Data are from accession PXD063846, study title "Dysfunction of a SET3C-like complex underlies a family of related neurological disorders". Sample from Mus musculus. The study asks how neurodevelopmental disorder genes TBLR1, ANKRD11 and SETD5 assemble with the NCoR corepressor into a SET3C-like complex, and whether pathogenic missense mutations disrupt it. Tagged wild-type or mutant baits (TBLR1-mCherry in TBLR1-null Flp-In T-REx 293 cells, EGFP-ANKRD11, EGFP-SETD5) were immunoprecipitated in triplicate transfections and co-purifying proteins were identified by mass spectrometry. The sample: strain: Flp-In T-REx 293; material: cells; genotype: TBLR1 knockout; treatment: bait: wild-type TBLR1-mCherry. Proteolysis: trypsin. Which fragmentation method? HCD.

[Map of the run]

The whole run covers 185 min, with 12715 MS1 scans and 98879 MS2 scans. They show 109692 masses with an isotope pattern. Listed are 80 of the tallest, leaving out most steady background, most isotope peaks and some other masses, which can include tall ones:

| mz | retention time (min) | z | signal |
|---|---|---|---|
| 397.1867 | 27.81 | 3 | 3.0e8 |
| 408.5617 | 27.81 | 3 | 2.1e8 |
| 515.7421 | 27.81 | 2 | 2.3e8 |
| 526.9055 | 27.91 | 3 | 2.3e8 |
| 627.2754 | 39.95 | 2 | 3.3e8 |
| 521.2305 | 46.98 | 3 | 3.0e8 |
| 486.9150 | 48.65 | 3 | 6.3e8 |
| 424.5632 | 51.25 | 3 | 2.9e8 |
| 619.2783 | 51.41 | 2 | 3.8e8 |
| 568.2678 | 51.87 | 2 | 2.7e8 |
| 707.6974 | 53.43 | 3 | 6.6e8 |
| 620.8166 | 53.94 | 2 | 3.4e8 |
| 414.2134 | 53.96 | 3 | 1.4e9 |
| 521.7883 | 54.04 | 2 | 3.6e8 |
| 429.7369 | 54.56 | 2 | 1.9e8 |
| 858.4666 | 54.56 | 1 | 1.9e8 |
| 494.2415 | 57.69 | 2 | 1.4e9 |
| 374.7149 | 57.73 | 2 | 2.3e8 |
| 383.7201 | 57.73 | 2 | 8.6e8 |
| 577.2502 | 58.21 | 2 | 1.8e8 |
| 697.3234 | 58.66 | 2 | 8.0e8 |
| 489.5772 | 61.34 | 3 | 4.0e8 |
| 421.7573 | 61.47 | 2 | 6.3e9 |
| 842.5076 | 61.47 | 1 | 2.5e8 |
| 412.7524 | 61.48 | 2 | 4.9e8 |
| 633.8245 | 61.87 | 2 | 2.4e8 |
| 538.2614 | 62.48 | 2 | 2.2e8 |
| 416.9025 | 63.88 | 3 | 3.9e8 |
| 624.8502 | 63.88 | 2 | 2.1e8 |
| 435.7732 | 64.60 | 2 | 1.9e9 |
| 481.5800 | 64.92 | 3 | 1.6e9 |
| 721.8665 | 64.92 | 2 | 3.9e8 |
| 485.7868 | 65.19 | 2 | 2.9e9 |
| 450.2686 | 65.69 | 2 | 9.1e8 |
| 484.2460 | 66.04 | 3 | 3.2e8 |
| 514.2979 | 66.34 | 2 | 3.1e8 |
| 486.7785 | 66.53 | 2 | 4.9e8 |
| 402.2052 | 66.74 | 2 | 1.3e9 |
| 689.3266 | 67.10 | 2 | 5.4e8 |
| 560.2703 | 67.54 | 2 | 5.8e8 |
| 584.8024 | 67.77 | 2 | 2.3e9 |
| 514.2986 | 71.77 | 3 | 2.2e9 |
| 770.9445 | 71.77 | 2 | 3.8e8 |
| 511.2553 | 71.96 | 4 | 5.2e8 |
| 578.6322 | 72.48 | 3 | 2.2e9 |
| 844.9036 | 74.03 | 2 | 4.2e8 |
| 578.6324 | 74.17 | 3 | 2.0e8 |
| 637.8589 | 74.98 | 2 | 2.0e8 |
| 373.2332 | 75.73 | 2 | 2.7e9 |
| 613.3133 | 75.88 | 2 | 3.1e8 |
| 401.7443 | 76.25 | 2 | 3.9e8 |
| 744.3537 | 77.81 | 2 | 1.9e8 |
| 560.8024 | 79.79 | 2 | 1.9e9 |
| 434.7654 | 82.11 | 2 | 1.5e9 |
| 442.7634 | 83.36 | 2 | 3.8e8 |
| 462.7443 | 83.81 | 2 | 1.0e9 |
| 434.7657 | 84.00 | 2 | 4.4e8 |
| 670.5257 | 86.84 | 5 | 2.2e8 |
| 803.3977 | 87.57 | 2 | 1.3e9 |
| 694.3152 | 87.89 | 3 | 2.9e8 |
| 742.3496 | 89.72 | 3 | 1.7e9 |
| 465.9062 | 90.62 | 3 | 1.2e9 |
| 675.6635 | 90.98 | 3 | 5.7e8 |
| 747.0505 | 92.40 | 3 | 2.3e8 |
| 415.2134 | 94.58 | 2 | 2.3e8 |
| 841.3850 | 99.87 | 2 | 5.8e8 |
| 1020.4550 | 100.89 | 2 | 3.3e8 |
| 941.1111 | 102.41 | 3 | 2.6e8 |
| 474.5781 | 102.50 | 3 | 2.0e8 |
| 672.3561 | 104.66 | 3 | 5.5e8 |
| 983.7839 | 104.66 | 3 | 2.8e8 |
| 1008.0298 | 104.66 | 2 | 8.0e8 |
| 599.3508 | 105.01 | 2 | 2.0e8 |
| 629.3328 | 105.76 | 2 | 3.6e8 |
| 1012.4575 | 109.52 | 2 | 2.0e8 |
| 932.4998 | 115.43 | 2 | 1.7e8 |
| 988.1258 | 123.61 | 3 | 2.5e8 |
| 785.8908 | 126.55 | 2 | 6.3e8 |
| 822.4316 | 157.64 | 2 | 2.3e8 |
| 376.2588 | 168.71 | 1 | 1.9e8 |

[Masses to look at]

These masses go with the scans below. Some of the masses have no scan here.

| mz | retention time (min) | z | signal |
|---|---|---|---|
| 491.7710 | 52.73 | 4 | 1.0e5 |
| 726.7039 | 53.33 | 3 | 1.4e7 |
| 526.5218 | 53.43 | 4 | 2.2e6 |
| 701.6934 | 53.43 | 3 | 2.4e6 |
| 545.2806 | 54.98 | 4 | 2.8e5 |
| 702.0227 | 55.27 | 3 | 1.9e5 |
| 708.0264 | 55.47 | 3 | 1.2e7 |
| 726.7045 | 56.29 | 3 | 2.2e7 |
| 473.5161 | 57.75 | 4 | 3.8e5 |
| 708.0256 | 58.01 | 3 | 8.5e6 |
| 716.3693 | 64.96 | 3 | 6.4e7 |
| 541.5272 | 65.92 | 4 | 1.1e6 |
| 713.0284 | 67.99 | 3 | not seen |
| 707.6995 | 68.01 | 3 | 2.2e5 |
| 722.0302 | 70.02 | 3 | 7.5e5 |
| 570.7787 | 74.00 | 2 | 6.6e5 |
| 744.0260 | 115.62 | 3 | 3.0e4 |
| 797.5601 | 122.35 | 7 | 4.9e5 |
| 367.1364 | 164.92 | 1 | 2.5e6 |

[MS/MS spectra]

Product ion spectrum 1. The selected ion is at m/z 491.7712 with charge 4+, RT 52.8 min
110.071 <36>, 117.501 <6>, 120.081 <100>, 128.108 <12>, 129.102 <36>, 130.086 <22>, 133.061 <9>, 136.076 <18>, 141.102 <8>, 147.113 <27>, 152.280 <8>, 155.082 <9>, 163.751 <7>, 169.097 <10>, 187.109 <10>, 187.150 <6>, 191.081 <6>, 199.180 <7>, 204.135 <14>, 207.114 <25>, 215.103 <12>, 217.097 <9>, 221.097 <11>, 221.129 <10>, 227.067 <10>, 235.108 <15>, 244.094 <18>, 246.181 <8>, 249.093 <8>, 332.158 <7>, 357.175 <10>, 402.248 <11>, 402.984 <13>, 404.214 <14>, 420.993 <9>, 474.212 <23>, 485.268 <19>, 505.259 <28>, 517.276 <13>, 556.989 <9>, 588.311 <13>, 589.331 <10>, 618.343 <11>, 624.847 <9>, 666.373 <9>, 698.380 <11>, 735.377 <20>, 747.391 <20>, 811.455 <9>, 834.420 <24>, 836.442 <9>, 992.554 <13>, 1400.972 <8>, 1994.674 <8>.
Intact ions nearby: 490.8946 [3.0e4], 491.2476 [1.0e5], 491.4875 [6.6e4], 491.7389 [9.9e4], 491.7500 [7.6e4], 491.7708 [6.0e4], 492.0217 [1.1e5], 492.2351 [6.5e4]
Rank 1: VDQIIM[Oxidation]AK[Carbamidomethyl]PAGGPKPPSGK [moderate, 70%]
Fragment ions: 147.11 [y1], 204.14 [y2], 485.27 [y5], 992.55 [y11], 589.33 [y12(2+)], 624.85 [y13(2+)], 698.38 [y14(2+)], 811.46 [y16(2+)], 215.10 [b2], 129.10 [y1-18], 130.09 [y1-17], 404.21 [y9-17(2+)], 666.37 [y14-64(2+)], 187.11 [a2], 357.18 [int DQI]

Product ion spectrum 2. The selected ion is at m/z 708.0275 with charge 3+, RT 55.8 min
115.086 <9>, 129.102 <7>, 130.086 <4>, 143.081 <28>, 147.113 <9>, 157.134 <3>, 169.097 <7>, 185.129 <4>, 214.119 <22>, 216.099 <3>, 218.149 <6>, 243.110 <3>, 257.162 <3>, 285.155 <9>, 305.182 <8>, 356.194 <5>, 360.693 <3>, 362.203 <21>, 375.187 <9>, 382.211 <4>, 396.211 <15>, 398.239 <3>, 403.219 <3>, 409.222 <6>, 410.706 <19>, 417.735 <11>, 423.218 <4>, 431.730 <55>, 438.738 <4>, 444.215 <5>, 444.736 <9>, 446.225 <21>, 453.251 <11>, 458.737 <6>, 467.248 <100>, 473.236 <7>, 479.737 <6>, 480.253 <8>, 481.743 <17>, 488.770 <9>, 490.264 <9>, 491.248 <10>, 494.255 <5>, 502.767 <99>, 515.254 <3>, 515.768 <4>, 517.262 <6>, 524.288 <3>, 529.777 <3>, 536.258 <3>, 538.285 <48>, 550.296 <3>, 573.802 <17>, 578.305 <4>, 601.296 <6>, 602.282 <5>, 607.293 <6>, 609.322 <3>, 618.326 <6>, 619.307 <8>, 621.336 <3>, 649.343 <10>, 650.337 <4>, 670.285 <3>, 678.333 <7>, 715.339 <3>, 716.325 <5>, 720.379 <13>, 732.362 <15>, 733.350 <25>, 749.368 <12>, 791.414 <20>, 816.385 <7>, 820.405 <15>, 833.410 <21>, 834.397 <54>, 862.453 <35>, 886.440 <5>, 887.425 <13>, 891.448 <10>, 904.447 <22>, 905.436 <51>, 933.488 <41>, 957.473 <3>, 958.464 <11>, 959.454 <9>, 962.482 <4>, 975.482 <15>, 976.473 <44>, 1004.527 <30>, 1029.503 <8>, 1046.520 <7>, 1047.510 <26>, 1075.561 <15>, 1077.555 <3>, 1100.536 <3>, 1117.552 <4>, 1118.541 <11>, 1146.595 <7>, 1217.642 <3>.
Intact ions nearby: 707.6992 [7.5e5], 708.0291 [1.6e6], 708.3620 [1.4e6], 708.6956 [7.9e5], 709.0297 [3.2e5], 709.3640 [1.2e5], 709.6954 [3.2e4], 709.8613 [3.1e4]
Rank 1: LAQQHAAAAAAAAAATNQQ[Deamidated]GSAK [weak, 60%]; else LAQQHAAAAAAAAAATNQ[Deamidated]QGSAK [very weak, 25%]; else LAQQHAAAAAAAAAATN[Deamidated]QQGSAK [very weak, 15%]
The fragments leave the site open.
Fragment ions under the best match: 147.11 [y1], 218.15 [y2], 305.18 [y3], 362.20 [y4], 491.25 [y5], 619.31 [y6], 733.35 [y7], 834.40 [y8], 905.44 [y9], 976.47 [y10], 1047.51 [y11], 1118.54 [y12], 185.13 [b2], 578.31 [b5], 649.34 [b6], 720.38 [b7], 360.69 [b7(2+)], 791.41 [b8], 396.21 [b8(2+)], 862.45 [b9], 431.73 [b9(2+)], 933.49 [b10], 467.25 [b10(2+)], 1004.53 [b11], 502.77 [b11(2+)], 1075.56 [b12], 538.29 [b12(2+)], 1146.60 [b13], 573.80 [b13(2+)], 1217.64 [b14], 609.32 [b14(2+)], 129.10 [y1-18], 130.09 [y1-17], 473.24 [y5-18], 601.30 [y6-18], 602.28 [y6-17], 715.34 [y7-18], 716.33 [y7-17], 816.39 [y8-18], 887.43 [y9-18], 444.22 [y9-18(2+)], 958.46 [y10-18], 479.74 [y10-18(2+)], 1029.50 [y11-18], 515.25 [y11-18(2+)], 1100.54 [y12-18], 423.22 [b9-17(2+)], 458.74 [b10-17(2+)], 494.26 [b11-17(2+)], 529.78 [b12-17(2+)], 157.13 [a2], 115.09 [int AA-28], 143.08 [int AA], 214.12 [int AAA], 216.10 [int TN], 243.11 [int NQ], 285.16 [int AAAA]

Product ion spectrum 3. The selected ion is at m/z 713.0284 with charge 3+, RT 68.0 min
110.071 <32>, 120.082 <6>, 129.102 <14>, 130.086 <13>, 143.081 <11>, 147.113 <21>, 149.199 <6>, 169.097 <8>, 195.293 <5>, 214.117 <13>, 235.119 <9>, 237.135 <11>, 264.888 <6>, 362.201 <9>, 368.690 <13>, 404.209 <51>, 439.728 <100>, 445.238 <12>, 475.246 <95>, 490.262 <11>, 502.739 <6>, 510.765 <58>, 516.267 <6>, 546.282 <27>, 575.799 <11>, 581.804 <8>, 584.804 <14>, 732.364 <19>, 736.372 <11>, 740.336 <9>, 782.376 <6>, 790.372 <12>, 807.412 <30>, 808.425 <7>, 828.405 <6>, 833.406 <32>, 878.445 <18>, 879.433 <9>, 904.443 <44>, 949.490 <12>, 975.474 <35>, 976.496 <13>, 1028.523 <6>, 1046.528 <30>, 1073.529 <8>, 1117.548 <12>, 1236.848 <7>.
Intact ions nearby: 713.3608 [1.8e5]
Rank 1: LAQQH[Oxidation]AAAAAAAAAATNQQGSAK [moderate, 65%]
Fragment ions: 147.11 [y1], 362.20 [y4], 490.26 [y5], 732.36 [y7], 833.41 [y8], 904.44 [y9], 975.47 [y10], 1046.53 [y11], 1117.55 [y12], 736.37 [b7], 368.69 [b7(2+)], 807.41 [b8], 404.21 [b8(2+)], 878.45 [b9], 439.73 [b9(2+)], 949.49 [b10], 475.25 [b10(2+)], 510.77 [b11(2+)], 546.28 [b12(2+)], 581.80 [b13(2+)], 129.10 [y1-18], 130.09 [y1-17], 879.43 [b19-18(2+)], 143.08 [int AA], 214.12 [int AAA], 110.07 [imm. H]

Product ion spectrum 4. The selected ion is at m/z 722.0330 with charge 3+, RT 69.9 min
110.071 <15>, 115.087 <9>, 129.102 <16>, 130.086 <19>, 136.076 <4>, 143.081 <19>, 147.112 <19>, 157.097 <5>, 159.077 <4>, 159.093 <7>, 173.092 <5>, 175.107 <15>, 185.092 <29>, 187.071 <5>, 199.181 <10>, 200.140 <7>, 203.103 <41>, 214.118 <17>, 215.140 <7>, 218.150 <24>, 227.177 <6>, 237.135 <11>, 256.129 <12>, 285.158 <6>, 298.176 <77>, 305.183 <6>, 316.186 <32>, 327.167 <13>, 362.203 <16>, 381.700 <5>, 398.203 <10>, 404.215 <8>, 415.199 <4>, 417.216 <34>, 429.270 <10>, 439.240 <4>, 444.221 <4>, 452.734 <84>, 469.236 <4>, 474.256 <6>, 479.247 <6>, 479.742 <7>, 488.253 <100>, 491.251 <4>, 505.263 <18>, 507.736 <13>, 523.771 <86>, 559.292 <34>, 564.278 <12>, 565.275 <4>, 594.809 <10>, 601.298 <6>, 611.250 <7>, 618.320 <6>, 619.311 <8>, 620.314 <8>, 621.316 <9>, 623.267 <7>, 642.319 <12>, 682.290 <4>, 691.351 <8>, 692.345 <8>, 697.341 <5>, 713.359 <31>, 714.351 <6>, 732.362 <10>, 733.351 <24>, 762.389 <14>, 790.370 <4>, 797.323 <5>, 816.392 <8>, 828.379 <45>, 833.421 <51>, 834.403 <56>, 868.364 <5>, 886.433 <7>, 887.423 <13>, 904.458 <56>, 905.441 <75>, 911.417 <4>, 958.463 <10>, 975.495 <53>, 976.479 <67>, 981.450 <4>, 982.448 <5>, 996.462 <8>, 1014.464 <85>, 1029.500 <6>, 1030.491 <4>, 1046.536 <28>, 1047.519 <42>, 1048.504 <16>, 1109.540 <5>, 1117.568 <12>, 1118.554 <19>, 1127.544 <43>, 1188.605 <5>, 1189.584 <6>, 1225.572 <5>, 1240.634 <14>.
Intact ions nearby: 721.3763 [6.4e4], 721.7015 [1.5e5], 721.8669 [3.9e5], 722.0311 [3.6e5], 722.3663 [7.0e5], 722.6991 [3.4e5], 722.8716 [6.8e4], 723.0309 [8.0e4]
Rank 1: [Carbamyl]-LAQQHAAAAAAAAAATNQQGSAK [strong, 85%]
Fragment ions: 147.11 [y1], 218.15 [y2], 305.18 [y3], 362.20 [y4], 618.32 [y6], 732.36 [y7], 833.42 [y8], 417.22 [y8(2+)], 904.46 [y9], 452.73 [y9(2+)], 975.50 [y10], 488.25 [y10(2+)], 1046.54 [y11], 523.77 [y11(2+)], 1117.57 [y12], 559.29 [y12(2+)], 1188.61 [y13], 594.81 [y13(2+)], 157.10 [b1], 621.32 [b5], 692.35 [b6], 905.44 [b9], 976.48 [b10], 1047.52 [b11], 1118.55 [b12], 1189.58 [b13], 130.09 [y1-17], 173.09 [y4-17(2+)], 601.30 [y6-17], 714.35 [y7-18], 816.39 [y8-17], 886.43 [y9-18], 887.42 [y9-17], 958.46 [y10-17], 479.25 [y10-18(2+)], 1029.50 [y11-17], 444.22 [b9-18(2+)], 479.74 [b10-18(2+)], 1030.49 [b11-17], 129.10 [a1], 200.14 [a2], 115.09 [int AA-28], 143.08 [int AA], 159.08 [int SA], 214.12 [int AAA], 285.16 [int AAAA], 110.07 [imm. H]

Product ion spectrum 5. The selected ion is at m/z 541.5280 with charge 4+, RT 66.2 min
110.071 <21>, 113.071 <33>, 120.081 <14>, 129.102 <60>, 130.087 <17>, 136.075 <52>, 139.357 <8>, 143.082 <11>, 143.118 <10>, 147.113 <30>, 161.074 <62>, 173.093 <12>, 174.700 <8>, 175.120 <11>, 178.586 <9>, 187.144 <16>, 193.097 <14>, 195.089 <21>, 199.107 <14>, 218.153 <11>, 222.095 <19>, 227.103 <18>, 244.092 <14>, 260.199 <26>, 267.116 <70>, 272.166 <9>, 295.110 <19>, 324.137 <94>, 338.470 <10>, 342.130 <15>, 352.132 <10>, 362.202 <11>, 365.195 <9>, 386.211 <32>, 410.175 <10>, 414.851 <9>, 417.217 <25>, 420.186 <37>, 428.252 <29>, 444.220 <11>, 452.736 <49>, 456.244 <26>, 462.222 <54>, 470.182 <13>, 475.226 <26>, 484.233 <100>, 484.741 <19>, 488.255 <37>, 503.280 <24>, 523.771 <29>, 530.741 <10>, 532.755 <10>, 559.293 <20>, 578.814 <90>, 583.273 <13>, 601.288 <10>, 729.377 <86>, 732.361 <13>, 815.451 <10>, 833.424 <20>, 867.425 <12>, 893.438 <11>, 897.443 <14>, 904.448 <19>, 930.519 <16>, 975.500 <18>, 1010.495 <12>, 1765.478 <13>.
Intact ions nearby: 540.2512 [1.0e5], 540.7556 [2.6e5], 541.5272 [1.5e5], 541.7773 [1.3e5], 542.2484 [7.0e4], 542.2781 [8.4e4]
Rank 1: [Acetyl]-LAQQHAAAAAAAAAATNQQGSAK [very weak, 30%]
Fragment ions: 147.11 [y1], 218.15 [y2], 362.20 [y4], 732.36 [y7], 833.42 [b8], 417.22 [b8(2+)], 904.45 [b9], 452.74 [b9(2+)], 975.50 [b10], 488.26 [b10(2+)], 523.77 [b11(2+)], 559.29 [b12(2+)], 129.10 [y1-18], 130.09 [y1-17], 173.09 [y4-17(2+)], 601.29 [y6-17], 444.22 [b9-17(2+)], 110.07 [imm. H]

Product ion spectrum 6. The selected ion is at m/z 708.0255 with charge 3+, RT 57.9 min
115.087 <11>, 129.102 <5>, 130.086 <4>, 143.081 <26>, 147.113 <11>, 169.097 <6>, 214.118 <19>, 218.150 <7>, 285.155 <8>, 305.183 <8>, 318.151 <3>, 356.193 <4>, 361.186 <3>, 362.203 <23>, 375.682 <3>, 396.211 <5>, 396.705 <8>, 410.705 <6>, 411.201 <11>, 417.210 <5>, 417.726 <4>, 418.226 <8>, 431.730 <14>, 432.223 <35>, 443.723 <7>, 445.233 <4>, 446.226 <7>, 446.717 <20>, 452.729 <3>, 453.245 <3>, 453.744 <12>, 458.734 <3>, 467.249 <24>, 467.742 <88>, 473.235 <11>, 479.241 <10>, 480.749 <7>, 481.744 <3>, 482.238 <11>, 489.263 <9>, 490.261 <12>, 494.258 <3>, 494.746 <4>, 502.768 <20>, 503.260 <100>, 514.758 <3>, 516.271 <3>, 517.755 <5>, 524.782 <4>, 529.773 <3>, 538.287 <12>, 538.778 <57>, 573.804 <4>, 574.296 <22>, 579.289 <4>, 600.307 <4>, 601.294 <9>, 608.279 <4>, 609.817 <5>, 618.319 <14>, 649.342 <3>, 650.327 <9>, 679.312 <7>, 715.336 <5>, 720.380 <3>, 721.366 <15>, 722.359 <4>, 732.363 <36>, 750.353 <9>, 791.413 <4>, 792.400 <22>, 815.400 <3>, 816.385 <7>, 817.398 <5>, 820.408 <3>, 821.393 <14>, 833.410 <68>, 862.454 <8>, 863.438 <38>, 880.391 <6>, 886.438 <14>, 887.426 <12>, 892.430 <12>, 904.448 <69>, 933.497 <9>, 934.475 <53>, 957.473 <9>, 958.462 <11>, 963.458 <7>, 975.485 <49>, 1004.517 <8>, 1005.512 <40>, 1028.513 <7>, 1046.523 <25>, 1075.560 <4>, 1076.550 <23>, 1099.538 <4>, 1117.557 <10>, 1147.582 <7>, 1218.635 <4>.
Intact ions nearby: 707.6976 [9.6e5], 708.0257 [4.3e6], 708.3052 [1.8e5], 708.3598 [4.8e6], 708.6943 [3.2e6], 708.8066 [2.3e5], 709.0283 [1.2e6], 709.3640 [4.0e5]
Relative to scan 4, the neutral mass is about 42.02 Da lighter. Recurring here: that scan's y7, y8, y8(2+), y9, y9(2+), y10, y11 and y12. Shifted by that mass: scan 4's b5 to 579.29, b6 to 650.33, b9 to 863.44, b10 to 934.48, b11 to 1005.51.
Rank 1: LAQQ[Deamidated]HAAAAAAAAAATNQQGSAK [weak, 60%]; else LAQ[Deamidated]QHAAAAAAAAAATNQQGSAK [very weak, 35%]
The fragments leave the site open.
Fragment ions under the best match: 147.11 [y1], 218.15 [y2], 305.18 [y3], 362.20 [y4], 490.26 [y5], 618.32 [y6], 732.36 [y7], 833.41 [y8], 417.21 [y8(2+)], 904.45 [y9], 452.73 [y9(2+)], 975.49 [y10], 1046.52 [y11], 1117.56 [y12], 579.29 [b5], 650.33 [b6], 721.37 [b7], 361.19 [b7(2+)], 792.40 [b8], 396.71 [b8(2+)], 863.44 [b9], 432.22 [b9(2+)], 934.48 [b10], 467.74 [b10(2+)], 1005.51 [b11], 503.26 [b11(2+)], 1076.55 [b12], 538.78 [b12(2+)], 1147.58 [b13], 574.30 [b13(2+)], 1218.64 [b14], 609.82 [b14(2+)], 129.10 [y1-18], 130.09 [y1-17], 473.24 [y5-17], 600.31 [y6-18], 601.29 [y6-17], 715.34 [y7-17], 815.40 [y8-18], 816.39 [y8-17], 886.44 [y9-18], 887.43 [y9-17], 443.72 [y9-18(2+)], 957.47 [y10-18], 958.46 [y10-17], 479.24 [y10-18(2+)], 1028.51 [y11-18], 514.76 [y11-18(2+)], 458.73 [b10-18(2+)], 494.26 [b11-18(2+)], 494.75 [b11-17(2+)], 529.77 [b12-18(2+)], 115.09 [int AA-28], 143.08 [int AA], 214.12 [int AAA], 285.16 [int AAAA]

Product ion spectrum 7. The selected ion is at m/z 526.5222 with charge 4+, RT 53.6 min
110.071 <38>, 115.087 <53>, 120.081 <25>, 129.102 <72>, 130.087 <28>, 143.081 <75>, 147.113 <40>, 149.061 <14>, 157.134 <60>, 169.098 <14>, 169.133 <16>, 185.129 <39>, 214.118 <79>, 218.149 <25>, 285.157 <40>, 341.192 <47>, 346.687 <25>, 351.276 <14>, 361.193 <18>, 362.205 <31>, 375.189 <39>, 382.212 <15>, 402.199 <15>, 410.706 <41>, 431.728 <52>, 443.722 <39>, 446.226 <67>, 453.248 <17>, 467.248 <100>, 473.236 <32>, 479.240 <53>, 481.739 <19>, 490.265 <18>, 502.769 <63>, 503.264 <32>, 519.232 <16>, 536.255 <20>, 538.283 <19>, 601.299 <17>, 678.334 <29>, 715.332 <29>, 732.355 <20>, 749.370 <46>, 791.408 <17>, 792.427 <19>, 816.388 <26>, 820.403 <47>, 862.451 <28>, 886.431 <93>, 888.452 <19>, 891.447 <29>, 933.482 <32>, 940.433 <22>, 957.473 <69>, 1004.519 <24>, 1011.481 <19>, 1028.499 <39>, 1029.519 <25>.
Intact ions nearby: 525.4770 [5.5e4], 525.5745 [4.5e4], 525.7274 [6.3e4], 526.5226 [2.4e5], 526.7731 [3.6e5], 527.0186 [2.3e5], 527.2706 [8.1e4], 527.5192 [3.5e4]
Compared with scan 4, the neutral mass is about 61.02 Da lighter. Shared peaks include that scan's y1, y2, y4 and y7.
Rank 1: LAQQHAAAAAAAAAAT[Dehydrated]NQQGSAK [strong, 85%]
Fragment ions: 147.11 [y1], 218.15 [y2], 362.21 [y4], 490.27 [y5], 732.36 [y7], 886.43 [y9], 443.72 [y9(2+)], 957.47 [y10], 479.24 [y10(2+)], 1028.50 [y11], 185.13 [b2], 791.41 [b8], 862.45 [b9], 431.73 [b9(2+)], 933.48 [b10], 467.25 [b10(2+)], 1004.52 [b11], 502.77 [b11(2+)], 538.28 [b12(2+)], 129.10 [y1-18], 130.09 [y1-17], 473.24 [y5-17], 601.30 [y6-17], 715.33 [y7-17], 940.43 [y10-17], 1011.48 [y11-17], 891.45 [b20-17(2+)], 157.13 [a2], 115.09 [int AA-28], 143.08 [int AA], 214.12 [int AAA], 285.16 [int AAAA], 110.07 [imm. H]

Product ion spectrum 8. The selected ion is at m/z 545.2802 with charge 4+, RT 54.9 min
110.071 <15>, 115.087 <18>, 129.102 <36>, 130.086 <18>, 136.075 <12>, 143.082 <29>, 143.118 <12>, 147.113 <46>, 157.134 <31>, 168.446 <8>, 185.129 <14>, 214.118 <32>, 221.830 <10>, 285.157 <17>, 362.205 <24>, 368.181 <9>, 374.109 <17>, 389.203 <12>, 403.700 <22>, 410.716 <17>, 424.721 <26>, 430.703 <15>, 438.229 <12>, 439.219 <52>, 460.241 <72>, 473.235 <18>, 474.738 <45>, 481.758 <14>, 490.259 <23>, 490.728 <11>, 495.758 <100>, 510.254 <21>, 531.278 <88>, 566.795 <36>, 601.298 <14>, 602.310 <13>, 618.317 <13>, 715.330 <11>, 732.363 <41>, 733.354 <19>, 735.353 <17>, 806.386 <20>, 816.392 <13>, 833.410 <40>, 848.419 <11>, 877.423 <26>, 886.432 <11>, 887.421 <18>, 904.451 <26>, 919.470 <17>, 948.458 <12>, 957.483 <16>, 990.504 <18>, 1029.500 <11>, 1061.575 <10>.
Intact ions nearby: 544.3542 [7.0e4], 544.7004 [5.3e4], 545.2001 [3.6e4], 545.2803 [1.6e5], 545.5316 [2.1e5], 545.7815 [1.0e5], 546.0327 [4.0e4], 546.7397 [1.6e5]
Against scan 4, the neutral mass is about 14.01 Da heavier. Recurring here: that scan's y1, y4, y6, y7, y8 and y9. Shifted by that mass: scan 4's b9 to 919.47, b10 to 990.50.
Rank 1: LAQQH[Carbamidomethyl]AAAAAAAAAATNQQGSAK [moderate, 65%]
Fragment ions: 147.11 [y1], 362.21 [y4], 490.26 [y5], 618.32 [y6], 732.36 [y7], 833.41 [y8], 904.45 [y9], 185.13 [b2], 389.20 [b7(2+)], 424.72 [b8(2+)], 919.47 [b9], 460.24 [b9(2+)], 990.50 [b10], 495.76 [b10(2+)], 531.28 [b11(2+)], 566.80 [b12(2+)], 602.31 [b13(2+)], 129.10 [y1-18], 130.09 [y1-17], 473.24 [y5-17], 601.30 [y6-17], 715.33 [y7-17], 816.39 [y8-17], 886.43 [y9-18], 887.42 [y9-17], 957.48 [y10-18], 1029.50 [y11-17], 157.13 [a2], 115.09 [int AA-28], 143.08 [int AA], 214.12 [int AAA], 285.16 [int AAAA], 110.07 [imm. H]

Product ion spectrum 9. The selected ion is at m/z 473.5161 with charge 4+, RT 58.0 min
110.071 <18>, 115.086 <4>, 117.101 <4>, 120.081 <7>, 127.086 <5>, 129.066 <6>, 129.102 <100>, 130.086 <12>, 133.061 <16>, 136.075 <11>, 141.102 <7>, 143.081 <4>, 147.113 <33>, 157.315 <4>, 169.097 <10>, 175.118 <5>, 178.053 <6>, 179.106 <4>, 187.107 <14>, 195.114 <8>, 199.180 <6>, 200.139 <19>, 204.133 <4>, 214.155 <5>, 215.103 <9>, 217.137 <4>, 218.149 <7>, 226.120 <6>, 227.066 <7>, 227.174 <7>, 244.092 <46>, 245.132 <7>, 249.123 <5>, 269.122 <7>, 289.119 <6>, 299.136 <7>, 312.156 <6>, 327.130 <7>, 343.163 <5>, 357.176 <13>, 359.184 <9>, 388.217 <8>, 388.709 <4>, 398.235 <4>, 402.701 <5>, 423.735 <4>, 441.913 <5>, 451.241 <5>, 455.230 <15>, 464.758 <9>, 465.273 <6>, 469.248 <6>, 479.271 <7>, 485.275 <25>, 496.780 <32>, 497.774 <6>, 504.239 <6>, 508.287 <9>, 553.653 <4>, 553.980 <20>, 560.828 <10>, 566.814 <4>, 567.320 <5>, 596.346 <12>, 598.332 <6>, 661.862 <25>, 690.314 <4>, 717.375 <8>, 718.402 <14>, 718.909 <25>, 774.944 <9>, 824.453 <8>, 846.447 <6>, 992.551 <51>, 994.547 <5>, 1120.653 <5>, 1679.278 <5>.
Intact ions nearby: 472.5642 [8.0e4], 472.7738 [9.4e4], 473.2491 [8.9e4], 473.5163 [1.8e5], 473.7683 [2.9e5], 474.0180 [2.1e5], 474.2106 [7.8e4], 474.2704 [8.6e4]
Rank 1: VDQIIMAKPAGGPKPPSGK [very strong, 99%]
Fragment ions: 147.11 [y1], 204.13 [y2], 388.22 [y4], 485.28 [y5], 824.45 [y9], 992.55 [y11], 496.78 [y11(2+)], 1120.65 [y12], 560.83 [y12(2+)], 596.35 [y13(2+)], 661.86 [y14(2+)], 718.40 [y15(2+)], 479.27 [y15(3+)], 774.94 [y16(2+)], 215.10 [b2], 343.16 [b3], 129.10 [y1-18], 130.09 [y1-17], 187.11 [a2], 226.12 [int PAG], 357.18 [int DQI], 508.29 [int PAGGPK]

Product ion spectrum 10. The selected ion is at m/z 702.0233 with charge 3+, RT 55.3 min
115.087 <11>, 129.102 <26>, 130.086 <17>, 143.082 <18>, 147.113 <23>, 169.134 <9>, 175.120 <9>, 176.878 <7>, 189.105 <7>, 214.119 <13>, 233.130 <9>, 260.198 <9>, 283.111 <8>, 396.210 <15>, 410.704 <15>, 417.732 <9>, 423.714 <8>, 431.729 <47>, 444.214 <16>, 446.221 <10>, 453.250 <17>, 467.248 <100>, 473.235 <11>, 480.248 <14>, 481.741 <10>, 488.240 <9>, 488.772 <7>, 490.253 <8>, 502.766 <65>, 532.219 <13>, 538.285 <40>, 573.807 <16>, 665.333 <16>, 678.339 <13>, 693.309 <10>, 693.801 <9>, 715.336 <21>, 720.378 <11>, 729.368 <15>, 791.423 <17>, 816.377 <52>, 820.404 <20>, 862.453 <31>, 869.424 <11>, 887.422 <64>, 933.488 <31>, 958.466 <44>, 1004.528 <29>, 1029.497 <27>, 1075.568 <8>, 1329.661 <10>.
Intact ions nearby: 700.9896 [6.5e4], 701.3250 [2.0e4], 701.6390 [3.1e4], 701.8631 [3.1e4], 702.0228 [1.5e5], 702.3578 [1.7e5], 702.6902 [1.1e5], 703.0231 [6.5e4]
Rank 1: LAQQHAAAAAAAAAATN[Ammonia-loss]QQGSAK [very weak, 30%]; else LAQQHAAAAAAAAAATNQ[Ammonia-loss]QGSAK [very weak, 25%]; else LAQQHAAAAAAAAAATNQQ[Ammonia-loss]GSAK [very weak, 20%]
The fragments leave the site open.
Fragment ions under the best match: 147.11 [y1], 715.34 [y7], 816.38 [y8], 887.42 [y9], 444.21 [y9(2+)], 958.47 [y10], 1029.50 [y11], 720.38 [b7], 791.42 [b8], 396.21 [b8(2+)], 862.45 [b9], 431.73 [b9(2+)], 933.49 [b10], 467.25 [b10(2+)], 1004.53 [b11], 502.77 [b11(2+)], 1075.57 [b12], 538.29 [b12(2+)], 573.81 [b13(2+)], 129.10 [y1-18], 130.09 [y1-17], 473.24 [y5-17], 115.09 [int AA-28], 143.08 [int AA], 214.12 [int AAA]

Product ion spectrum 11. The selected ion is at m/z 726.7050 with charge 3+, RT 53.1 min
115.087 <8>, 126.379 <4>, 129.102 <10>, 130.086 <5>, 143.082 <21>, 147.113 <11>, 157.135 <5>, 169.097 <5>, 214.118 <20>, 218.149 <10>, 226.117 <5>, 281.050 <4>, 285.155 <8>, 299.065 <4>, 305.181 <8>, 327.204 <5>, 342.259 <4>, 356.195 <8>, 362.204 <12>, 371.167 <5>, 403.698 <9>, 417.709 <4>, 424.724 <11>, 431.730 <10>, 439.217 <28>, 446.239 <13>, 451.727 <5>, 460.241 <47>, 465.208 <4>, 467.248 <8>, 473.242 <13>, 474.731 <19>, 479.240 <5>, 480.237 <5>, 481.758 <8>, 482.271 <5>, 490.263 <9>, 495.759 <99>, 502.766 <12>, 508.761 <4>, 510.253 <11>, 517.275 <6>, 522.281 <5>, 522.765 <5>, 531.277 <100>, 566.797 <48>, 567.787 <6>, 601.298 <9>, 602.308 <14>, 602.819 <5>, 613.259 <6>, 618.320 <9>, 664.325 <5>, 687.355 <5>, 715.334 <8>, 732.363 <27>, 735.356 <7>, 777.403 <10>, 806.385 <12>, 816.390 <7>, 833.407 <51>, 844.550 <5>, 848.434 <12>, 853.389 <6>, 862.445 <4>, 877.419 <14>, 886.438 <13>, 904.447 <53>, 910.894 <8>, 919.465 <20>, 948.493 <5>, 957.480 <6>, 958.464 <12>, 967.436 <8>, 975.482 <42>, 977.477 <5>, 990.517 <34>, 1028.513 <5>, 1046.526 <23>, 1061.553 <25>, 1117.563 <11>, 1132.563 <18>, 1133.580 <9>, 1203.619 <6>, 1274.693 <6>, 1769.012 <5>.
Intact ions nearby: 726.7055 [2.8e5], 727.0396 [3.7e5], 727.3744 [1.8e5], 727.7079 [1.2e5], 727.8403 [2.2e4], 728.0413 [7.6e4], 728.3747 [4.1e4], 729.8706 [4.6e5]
Rank 1: LAQQH[Carbamidomethyl]AAAAAAAAAATNQQGSAK [very weak, 35%]; else [Carbamidomethyl]-LAQQHAAAAAAAAAATNQQGSAK [very weak, 15%]
The fragments leave the site open.
Fragment ions under the best match: 147.11 [y1], 218.15 [y2], 305.18 [y3], 362.20 [y4], 490.26 [y5], 618.32 [y6], 732.36 [y7], 833.41 [y8], 904.45 [y9], 975.48 [y10], 1046.53 [y11], 1117.56 [y12], 777.40 [b7], 848.43 [b8], 424.72 [b8(2+)], 919.47 [b9], 460.24 [b9(2+)], 990.52 [b10], 495.76 [b10(2+)], 1061.55 [b11], 531.28 [b11(2+)], 566.80 [b12(2+)], 1203.62 [b13], 602.31 [b13(2+)], 129.10 [y1-18], 130.09 [y1-17], 473.24 [y5-17], 601.30 [y6-17], 715.33 [y7-17], 816.39 [y8-17], 886.44 [y9-18], 957.48 [y10-18], 958.46 [y10-17], 479.24 [y10-18(2+)], 1028.51 [y11-18], 451.73 [b9-17(2+)], 522.28 [b11-18(2+)], 522.77 [b11-17(2+)], 157.14 [a2], 115.09 [int AA-28], 143.08 [int AA], 214.12 [int AAA], 285.16 [int AAAA], 371.17 [int NQQ]

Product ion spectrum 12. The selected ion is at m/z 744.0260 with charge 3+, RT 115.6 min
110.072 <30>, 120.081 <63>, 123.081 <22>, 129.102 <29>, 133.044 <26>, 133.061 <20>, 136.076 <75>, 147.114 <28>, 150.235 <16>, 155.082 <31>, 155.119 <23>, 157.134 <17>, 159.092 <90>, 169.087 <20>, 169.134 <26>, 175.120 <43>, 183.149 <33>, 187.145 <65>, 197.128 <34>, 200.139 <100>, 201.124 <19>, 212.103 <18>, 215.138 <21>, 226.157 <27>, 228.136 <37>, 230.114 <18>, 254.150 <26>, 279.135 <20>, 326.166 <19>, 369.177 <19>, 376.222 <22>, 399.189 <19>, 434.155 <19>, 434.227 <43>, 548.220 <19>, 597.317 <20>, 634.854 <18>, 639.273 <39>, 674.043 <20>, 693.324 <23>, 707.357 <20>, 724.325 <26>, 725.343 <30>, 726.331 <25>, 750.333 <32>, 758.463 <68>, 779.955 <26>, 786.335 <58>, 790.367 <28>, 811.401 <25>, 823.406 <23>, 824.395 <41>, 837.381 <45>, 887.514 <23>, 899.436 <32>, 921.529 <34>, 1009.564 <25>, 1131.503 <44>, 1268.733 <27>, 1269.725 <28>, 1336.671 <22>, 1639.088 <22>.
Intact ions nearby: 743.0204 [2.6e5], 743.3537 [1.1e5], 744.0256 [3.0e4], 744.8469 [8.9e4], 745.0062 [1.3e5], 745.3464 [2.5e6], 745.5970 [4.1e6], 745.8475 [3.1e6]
Rank 1: unassigned

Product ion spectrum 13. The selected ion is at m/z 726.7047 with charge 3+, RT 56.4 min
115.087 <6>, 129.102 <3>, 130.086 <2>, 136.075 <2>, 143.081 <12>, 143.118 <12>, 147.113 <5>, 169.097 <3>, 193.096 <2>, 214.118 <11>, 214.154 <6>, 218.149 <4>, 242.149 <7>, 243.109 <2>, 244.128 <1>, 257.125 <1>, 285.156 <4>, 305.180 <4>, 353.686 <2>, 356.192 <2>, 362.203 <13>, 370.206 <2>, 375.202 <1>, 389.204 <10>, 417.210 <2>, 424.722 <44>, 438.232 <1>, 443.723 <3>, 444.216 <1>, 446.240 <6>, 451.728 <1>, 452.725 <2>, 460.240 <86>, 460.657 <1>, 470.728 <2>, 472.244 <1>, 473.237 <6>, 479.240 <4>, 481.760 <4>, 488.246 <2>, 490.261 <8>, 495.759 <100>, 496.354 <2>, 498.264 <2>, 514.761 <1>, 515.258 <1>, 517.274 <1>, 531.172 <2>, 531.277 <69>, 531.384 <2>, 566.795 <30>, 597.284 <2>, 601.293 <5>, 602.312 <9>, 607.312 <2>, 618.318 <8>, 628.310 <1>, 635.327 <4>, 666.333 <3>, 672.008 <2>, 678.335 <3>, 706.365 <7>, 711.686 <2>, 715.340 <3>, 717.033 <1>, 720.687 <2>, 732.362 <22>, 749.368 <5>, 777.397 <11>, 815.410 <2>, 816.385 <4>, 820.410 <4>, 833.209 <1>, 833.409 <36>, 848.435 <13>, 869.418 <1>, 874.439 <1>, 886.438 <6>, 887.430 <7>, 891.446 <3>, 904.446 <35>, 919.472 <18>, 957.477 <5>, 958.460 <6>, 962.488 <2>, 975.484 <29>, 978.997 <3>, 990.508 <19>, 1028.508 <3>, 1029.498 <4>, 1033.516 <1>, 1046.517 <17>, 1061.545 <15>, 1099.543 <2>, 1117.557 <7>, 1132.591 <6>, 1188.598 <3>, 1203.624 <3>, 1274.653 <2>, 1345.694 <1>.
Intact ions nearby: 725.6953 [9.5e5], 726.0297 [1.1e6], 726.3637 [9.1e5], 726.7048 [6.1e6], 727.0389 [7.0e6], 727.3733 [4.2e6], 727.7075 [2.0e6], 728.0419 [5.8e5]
Against scan 4, this peptide measures about 14.02 Da heavier. Shared peaks include that scan's y8(2+), y9, y9(2+), y10, y10(2+), y11, y12 and y13. Shifted by that mass: scan 4's b5 to 635.33, b6 to 706.37, b9 to 919.47, b10 to 990.51, b11 to 1061.55.
Rank 1: [Carbamidomethyl]-LAQQHAAAAAAAAAATNQQGSAK [weak, 60%]
Fragment ions: 147.11 [y1], 218.15 [y2], 305.18 [y3], 362.20 [y4], 490.26 [y5], 618.32 [y6], 732.36 [y7], 833.41 [y8], 417.21 [y8(2+)], 904.45 [y9], 452.73 [y9(2+)], 975.48 [y10], 488.25 [y10(2+)], 1046.52 [y11], 1117.56 [y12], 1188.60 [y13], 242.15 [b2], 370.21 [b3], 498.26 [b4], 635.33 [b5], 706.37 [b6], 353.69 [b6(2+)], 777.40 [b7], 389.20 [b7(2+)], 848.44 [b8], 424.72 [b8(2+)], 919.47 [b9], 460.24 [b9(2+)], 990.51 [b10], 495.76 [b10(2+)], 1061.55 [b11], 531.28 [b11(2+)], 1132.59 [b12], 566.80 [b12(2+)], 1203.62 [b13], 602.31 [b13(2+)], 1274.65 [b14], 1345.69 [b15], 129.10 [y1-18], 130.09 [y1-17], 473.24 [y5-17], 601.29 [y6-17], 715.34 [y7-17], 816.39 [y8-17], 886.44 [y9-18], 443.72 [y9-18(2+)], 444.22 [y9-17(2+)], 957.48 [y10-18], 958.46 [y10-17], 479.24 [y10-18(2+)], 1028.51 [y11-18], 1029.50 [y11-17], 514.76 [y11-18(2+)], 1099.54 [y12-18], 451.73 [b9-17(2+)], 143.12 [a1], 214.15 [a2], 115.09 [int AA-28], 143.08 [int AA], 214.12 [int AAA], 243.11 [int NQ], 244.13 [int AAT], 257.13 [int QQ], 285.16 [int AAAA], 515.26 [y11-18(2+) isotope]

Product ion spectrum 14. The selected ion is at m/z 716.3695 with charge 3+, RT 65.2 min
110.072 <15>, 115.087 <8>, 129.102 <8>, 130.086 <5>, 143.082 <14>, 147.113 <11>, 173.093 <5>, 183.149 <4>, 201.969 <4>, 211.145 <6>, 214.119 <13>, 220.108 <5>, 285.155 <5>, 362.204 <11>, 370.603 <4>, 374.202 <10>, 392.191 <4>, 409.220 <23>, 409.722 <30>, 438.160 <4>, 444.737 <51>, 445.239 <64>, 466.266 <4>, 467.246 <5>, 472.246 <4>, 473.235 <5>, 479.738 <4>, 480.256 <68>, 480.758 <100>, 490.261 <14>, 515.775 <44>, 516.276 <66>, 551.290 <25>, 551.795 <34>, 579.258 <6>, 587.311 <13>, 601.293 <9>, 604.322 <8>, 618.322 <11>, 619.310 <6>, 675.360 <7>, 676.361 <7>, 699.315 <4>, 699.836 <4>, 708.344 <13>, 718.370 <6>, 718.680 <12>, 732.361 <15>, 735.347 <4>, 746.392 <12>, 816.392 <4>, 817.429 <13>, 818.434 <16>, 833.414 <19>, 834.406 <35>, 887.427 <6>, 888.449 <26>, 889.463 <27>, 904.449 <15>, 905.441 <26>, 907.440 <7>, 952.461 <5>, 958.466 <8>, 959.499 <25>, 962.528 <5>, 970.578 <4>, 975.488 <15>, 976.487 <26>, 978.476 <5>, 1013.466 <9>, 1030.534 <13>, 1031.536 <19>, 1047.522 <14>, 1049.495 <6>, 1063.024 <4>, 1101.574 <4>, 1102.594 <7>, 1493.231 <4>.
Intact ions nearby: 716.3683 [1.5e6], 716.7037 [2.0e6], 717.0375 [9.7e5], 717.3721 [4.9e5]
Relative to scan 4, the neutral mass is about 16.99 Da lighter. Shared peaks include that scan's y1, y4, y6, y7, y8, y9 and y10. Shifted by that mass: scan 4's b5 to 604.32, b6 to 675.36, b10 to 959.50, b11 to 1030.53, b12 to 1101.57.
Rank 1: [Delta:H(2)C(2)]-LAQQHAAAAAAAAAATNQQGSAK [moderate, 75%]
Fragment ions: 147.11 [y1], 362.20 [y4], 490.26 [y5], 618.32 [y6], 732.36 [y7], 833.41 [y8], 904.45 [y9], 975.49 [y10], 211.15 [b2], 604.32 [b5], 675.36 [b6], 746.39 [b7], 817.43 [b8], 409.22 [b8(2+)], 444.74 [b9(2+)], 959.50 [b10], 480.26 [b10(2+)], 1030.53 [b11], 515.78 [b11(2+)], 1101.57 [b12], 551.29 [b12(2+)], 129.10 [y1-18], 130.09 [y1-17], 173.09 [y4-17(2+)], 472.25 [y5-18], 473.24 [y5-17], 601.29 [y6-17], 816.39 [y8-17], 887.43 [y9-17], 958.47 [y10-17], 479.74 [y10-17(2+)], 183.15 [a2], 115.09 [int AA-28], 143.08 [int AA], 214.12 [int AAA], 285.16 [int AAAA], 110.07 [imm. H], 551.80 [b12(2+) isotope]

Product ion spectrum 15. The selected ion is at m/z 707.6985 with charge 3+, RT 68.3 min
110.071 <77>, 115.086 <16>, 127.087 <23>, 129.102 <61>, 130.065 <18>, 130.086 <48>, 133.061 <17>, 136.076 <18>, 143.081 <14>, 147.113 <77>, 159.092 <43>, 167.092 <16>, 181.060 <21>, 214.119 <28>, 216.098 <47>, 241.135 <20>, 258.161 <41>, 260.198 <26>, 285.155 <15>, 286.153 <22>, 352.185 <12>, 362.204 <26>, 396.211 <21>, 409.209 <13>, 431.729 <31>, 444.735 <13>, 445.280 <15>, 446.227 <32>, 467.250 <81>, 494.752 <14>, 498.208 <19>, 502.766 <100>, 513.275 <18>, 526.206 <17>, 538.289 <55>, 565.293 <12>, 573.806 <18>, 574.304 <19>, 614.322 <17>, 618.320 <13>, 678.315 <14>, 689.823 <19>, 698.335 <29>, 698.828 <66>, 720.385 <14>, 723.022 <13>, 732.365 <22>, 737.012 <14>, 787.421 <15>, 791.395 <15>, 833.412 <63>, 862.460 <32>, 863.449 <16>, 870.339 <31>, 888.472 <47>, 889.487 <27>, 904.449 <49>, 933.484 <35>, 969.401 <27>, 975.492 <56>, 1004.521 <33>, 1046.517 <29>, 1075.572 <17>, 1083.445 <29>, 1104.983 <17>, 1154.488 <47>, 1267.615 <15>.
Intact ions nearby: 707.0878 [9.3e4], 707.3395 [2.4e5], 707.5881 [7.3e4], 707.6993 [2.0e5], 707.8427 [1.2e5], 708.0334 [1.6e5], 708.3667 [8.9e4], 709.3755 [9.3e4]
Against scan 7, this peptide measures about 18.01 Da heavier. The peaks in common include scan 7's b10, b10(2+), b11, b11(2+), b12(2+), y1, y4 and y7. Moved by the same mass: that scan's y9 to 904.45, y10 to 975.49, y11 to 1046.52.
Rank 1: LAQQHAAAAAAAAAATNQQGSAK [very strong, 99%]
Fragment ions: 147.11 [y1], 362.20 [y4], 618.32 [y6], 732.37 [y7], 833.41 [y8], 904.45 [y9], 975.49 [y10], 1046.52 [y11], 720.39 [b7], 396.21 [b8(2+)], 862.46 [b9], 431.73 [b9(2+)], 933.48 [b10], 467.25 [b10(2+)], 1004.52 [b11], 502.77 [b11(2+)], 1075.57 [b12], 538.29 [b12(2+)], 573.81 [b13(2+)], 129.10 [y1-18], 130.09 [y1-17], 352.19 [b7-17(2+)], 565.29 [b13-17(2+)], 115.09 [int AA-28], 143.08 [int AA], 214.12 [int AAA], 216.10 [int TN], 285.16 [int AAAA], 110.07 [imm. H], 574.30 [b13(2+) isotope]

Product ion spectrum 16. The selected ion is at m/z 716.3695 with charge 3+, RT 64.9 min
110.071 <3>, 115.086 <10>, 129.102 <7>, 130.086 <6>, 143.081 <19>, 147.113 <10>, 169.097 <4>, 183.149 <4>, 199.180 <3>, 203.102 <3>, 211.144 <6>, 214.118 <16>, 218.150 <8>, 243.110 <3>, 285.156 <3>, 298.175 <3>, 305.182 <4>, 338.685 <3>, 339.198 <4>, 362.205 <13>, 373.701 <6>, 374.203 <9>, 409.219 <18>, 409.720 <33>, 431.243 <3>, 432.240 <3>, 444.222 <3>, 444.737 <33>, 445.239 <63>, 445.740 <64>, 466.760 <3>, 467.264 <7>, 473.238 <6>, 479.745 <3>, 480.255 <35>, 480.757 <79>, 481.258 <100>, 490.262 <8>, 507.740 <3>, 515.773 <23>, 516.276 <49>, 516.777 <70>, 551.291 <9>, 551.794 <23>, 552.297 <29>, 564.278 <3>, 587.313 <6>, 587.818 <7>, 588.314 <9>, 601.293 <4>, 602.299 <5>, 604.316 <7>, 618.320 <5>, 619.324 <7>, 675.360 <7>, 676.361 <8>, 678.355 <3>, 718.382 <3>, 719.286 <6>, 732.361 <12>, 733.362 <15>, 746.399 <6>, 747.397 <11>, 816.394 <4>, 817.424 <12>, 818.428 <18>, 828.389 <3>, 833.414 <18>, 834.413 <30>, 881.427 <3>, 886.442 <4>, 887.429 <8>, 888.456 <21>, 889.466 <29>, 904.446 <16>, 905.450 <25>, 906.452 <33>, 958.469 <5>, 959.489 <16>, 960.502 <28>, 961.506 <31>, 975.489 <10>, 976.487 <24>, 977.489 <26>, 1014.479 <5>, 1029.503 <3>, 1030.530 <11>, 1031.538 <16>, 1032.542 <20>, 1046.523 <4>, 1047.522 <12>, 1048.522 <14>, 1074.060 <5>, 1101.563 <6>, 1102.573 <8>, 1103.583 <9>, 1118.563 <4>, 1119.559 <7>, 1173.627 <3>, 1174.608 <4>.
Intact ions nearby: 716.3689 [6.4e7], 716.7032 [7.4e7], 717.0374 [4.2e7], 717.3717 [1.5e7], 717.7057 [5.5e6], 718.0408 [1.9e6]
Compared with scan 15, this peptide measures about 26.01 Da heavier. The peaks in common include scan 15's y1, y4, y6, y7, y8, y9, y10 and y11. Shifted by that mass, divided by the ion's charge: scan 15's b7 to 746.40, b8(2+) to 409.22, b9 to 888.46, b9(2+) to 444.74, b10 to 959.49.
Rank 1: [Delta:H(2)C(2)]-LAQQHAAAAAAAAAATNQQGSAK [moderate, 80%]
Fragment ions: 147.11 [y1], 218.15 [y2], 305.18 [y3], 362.21 [y4], 490.26 [y5], 618.32 [y6], 732.36 [y7], 833.41 [y8], 904.45 [y9], 975.49 [y10], 1046.52 [y11], 211.14 [b2], 339.20 [b3], 467.26 [b4], 604.32 [b5], 675.36 [b6], 746.40 [b7], 373.70 [b7(2+)], 817.42 [b8], 409.22 [b8(2+)], 888.46 [b9], 444.74 [b9(2+)], 959.49 [b10], 480.26 [b10(2+)], 1030.53 [b11], 515.77 [b11(2+)], 1101.56 [b12], 551.29 [b12(2+)], 129.10 [y1-18], 130.09 [y1-17], 473.24 [y5-17], 601.29 [y6-17], 816.39 [y8-17], 886.44 [y9-18], 887.43 [y9-17], 444.22 [y9-17(2+)], 958.47 [y10-17], 1029.50 [y11-17], 183.15 [a2], 214.12 [int AAA], 285.16 [int AAAA], 110.07 [imm. H], 1102.57 [b12 isotope], 1103.58 [b12 2nd isotope]

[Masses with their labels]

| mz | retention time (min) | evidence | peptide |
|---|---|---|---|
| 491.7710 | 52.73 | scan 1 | VDQIIM[Oxidation]AK[Carbamidomethyl]PAGGPKPPSGK (uncertain) |
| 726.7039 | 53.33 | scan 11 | LAQQH[Carbamidomethyl]AAAAAAAAAATNQQGSAK (only a guess) |
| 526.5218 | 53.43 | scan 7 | LAQQHAAAAAAAAAAT[Dehydrated]NQQGSAK |
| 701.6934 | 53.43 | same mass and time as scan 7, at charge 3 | LAQQHAAAAAAAAAAT[Dehydrated]NQQGSAK |
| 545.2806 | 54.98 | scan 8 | LAQQH[Carbamidomethyl]AAAAAAAAAATNQQGSAK (uncertain) |
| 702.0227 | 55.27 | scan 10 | LAQQHAAAAAAAAAATN[Ammonia-loss]QQGSAK (only a guess) |
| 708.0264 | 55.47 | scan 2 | LAQQHAAAAAAAAAATNQQ[Deamidated]GSAK (site uncertain) |
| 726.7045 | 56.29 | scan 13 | [Carbamidomethyl]-LAQQHAAAAAAAAAATNQQGSAK (uncertain) |
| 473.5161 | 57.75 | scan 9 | VDQIIMAKPAGGPKPPSGK |
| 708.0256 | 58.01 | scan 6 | LAQQ[Deamidated]HAAAAAAAAAATNQQGSAK (site uncertain) |
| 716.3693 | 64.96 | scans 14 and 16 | [Delta:H(2)C(2)]-LAQQHAAAAAAAAAATNQQGSAK (uncertain) |
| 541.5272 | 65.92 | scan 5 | [Acetyl]-LAQQHAAAAAAAAAATNQQGSAK (only a guess) |
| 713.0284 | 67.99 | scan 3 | LAQQH[Oxidation]AAAAAAAAAATNQQGSAK (uncertain) |
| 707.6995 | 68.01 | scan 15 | LAQQHAAAAAAAAAATNQQGSAK |
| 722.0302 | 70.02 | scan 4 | [Carbamyl]-LAQQHAAAAAAAAAATNQQGSAK |
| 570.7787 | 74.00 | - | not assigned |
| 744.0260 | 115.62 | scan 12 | not assigned |
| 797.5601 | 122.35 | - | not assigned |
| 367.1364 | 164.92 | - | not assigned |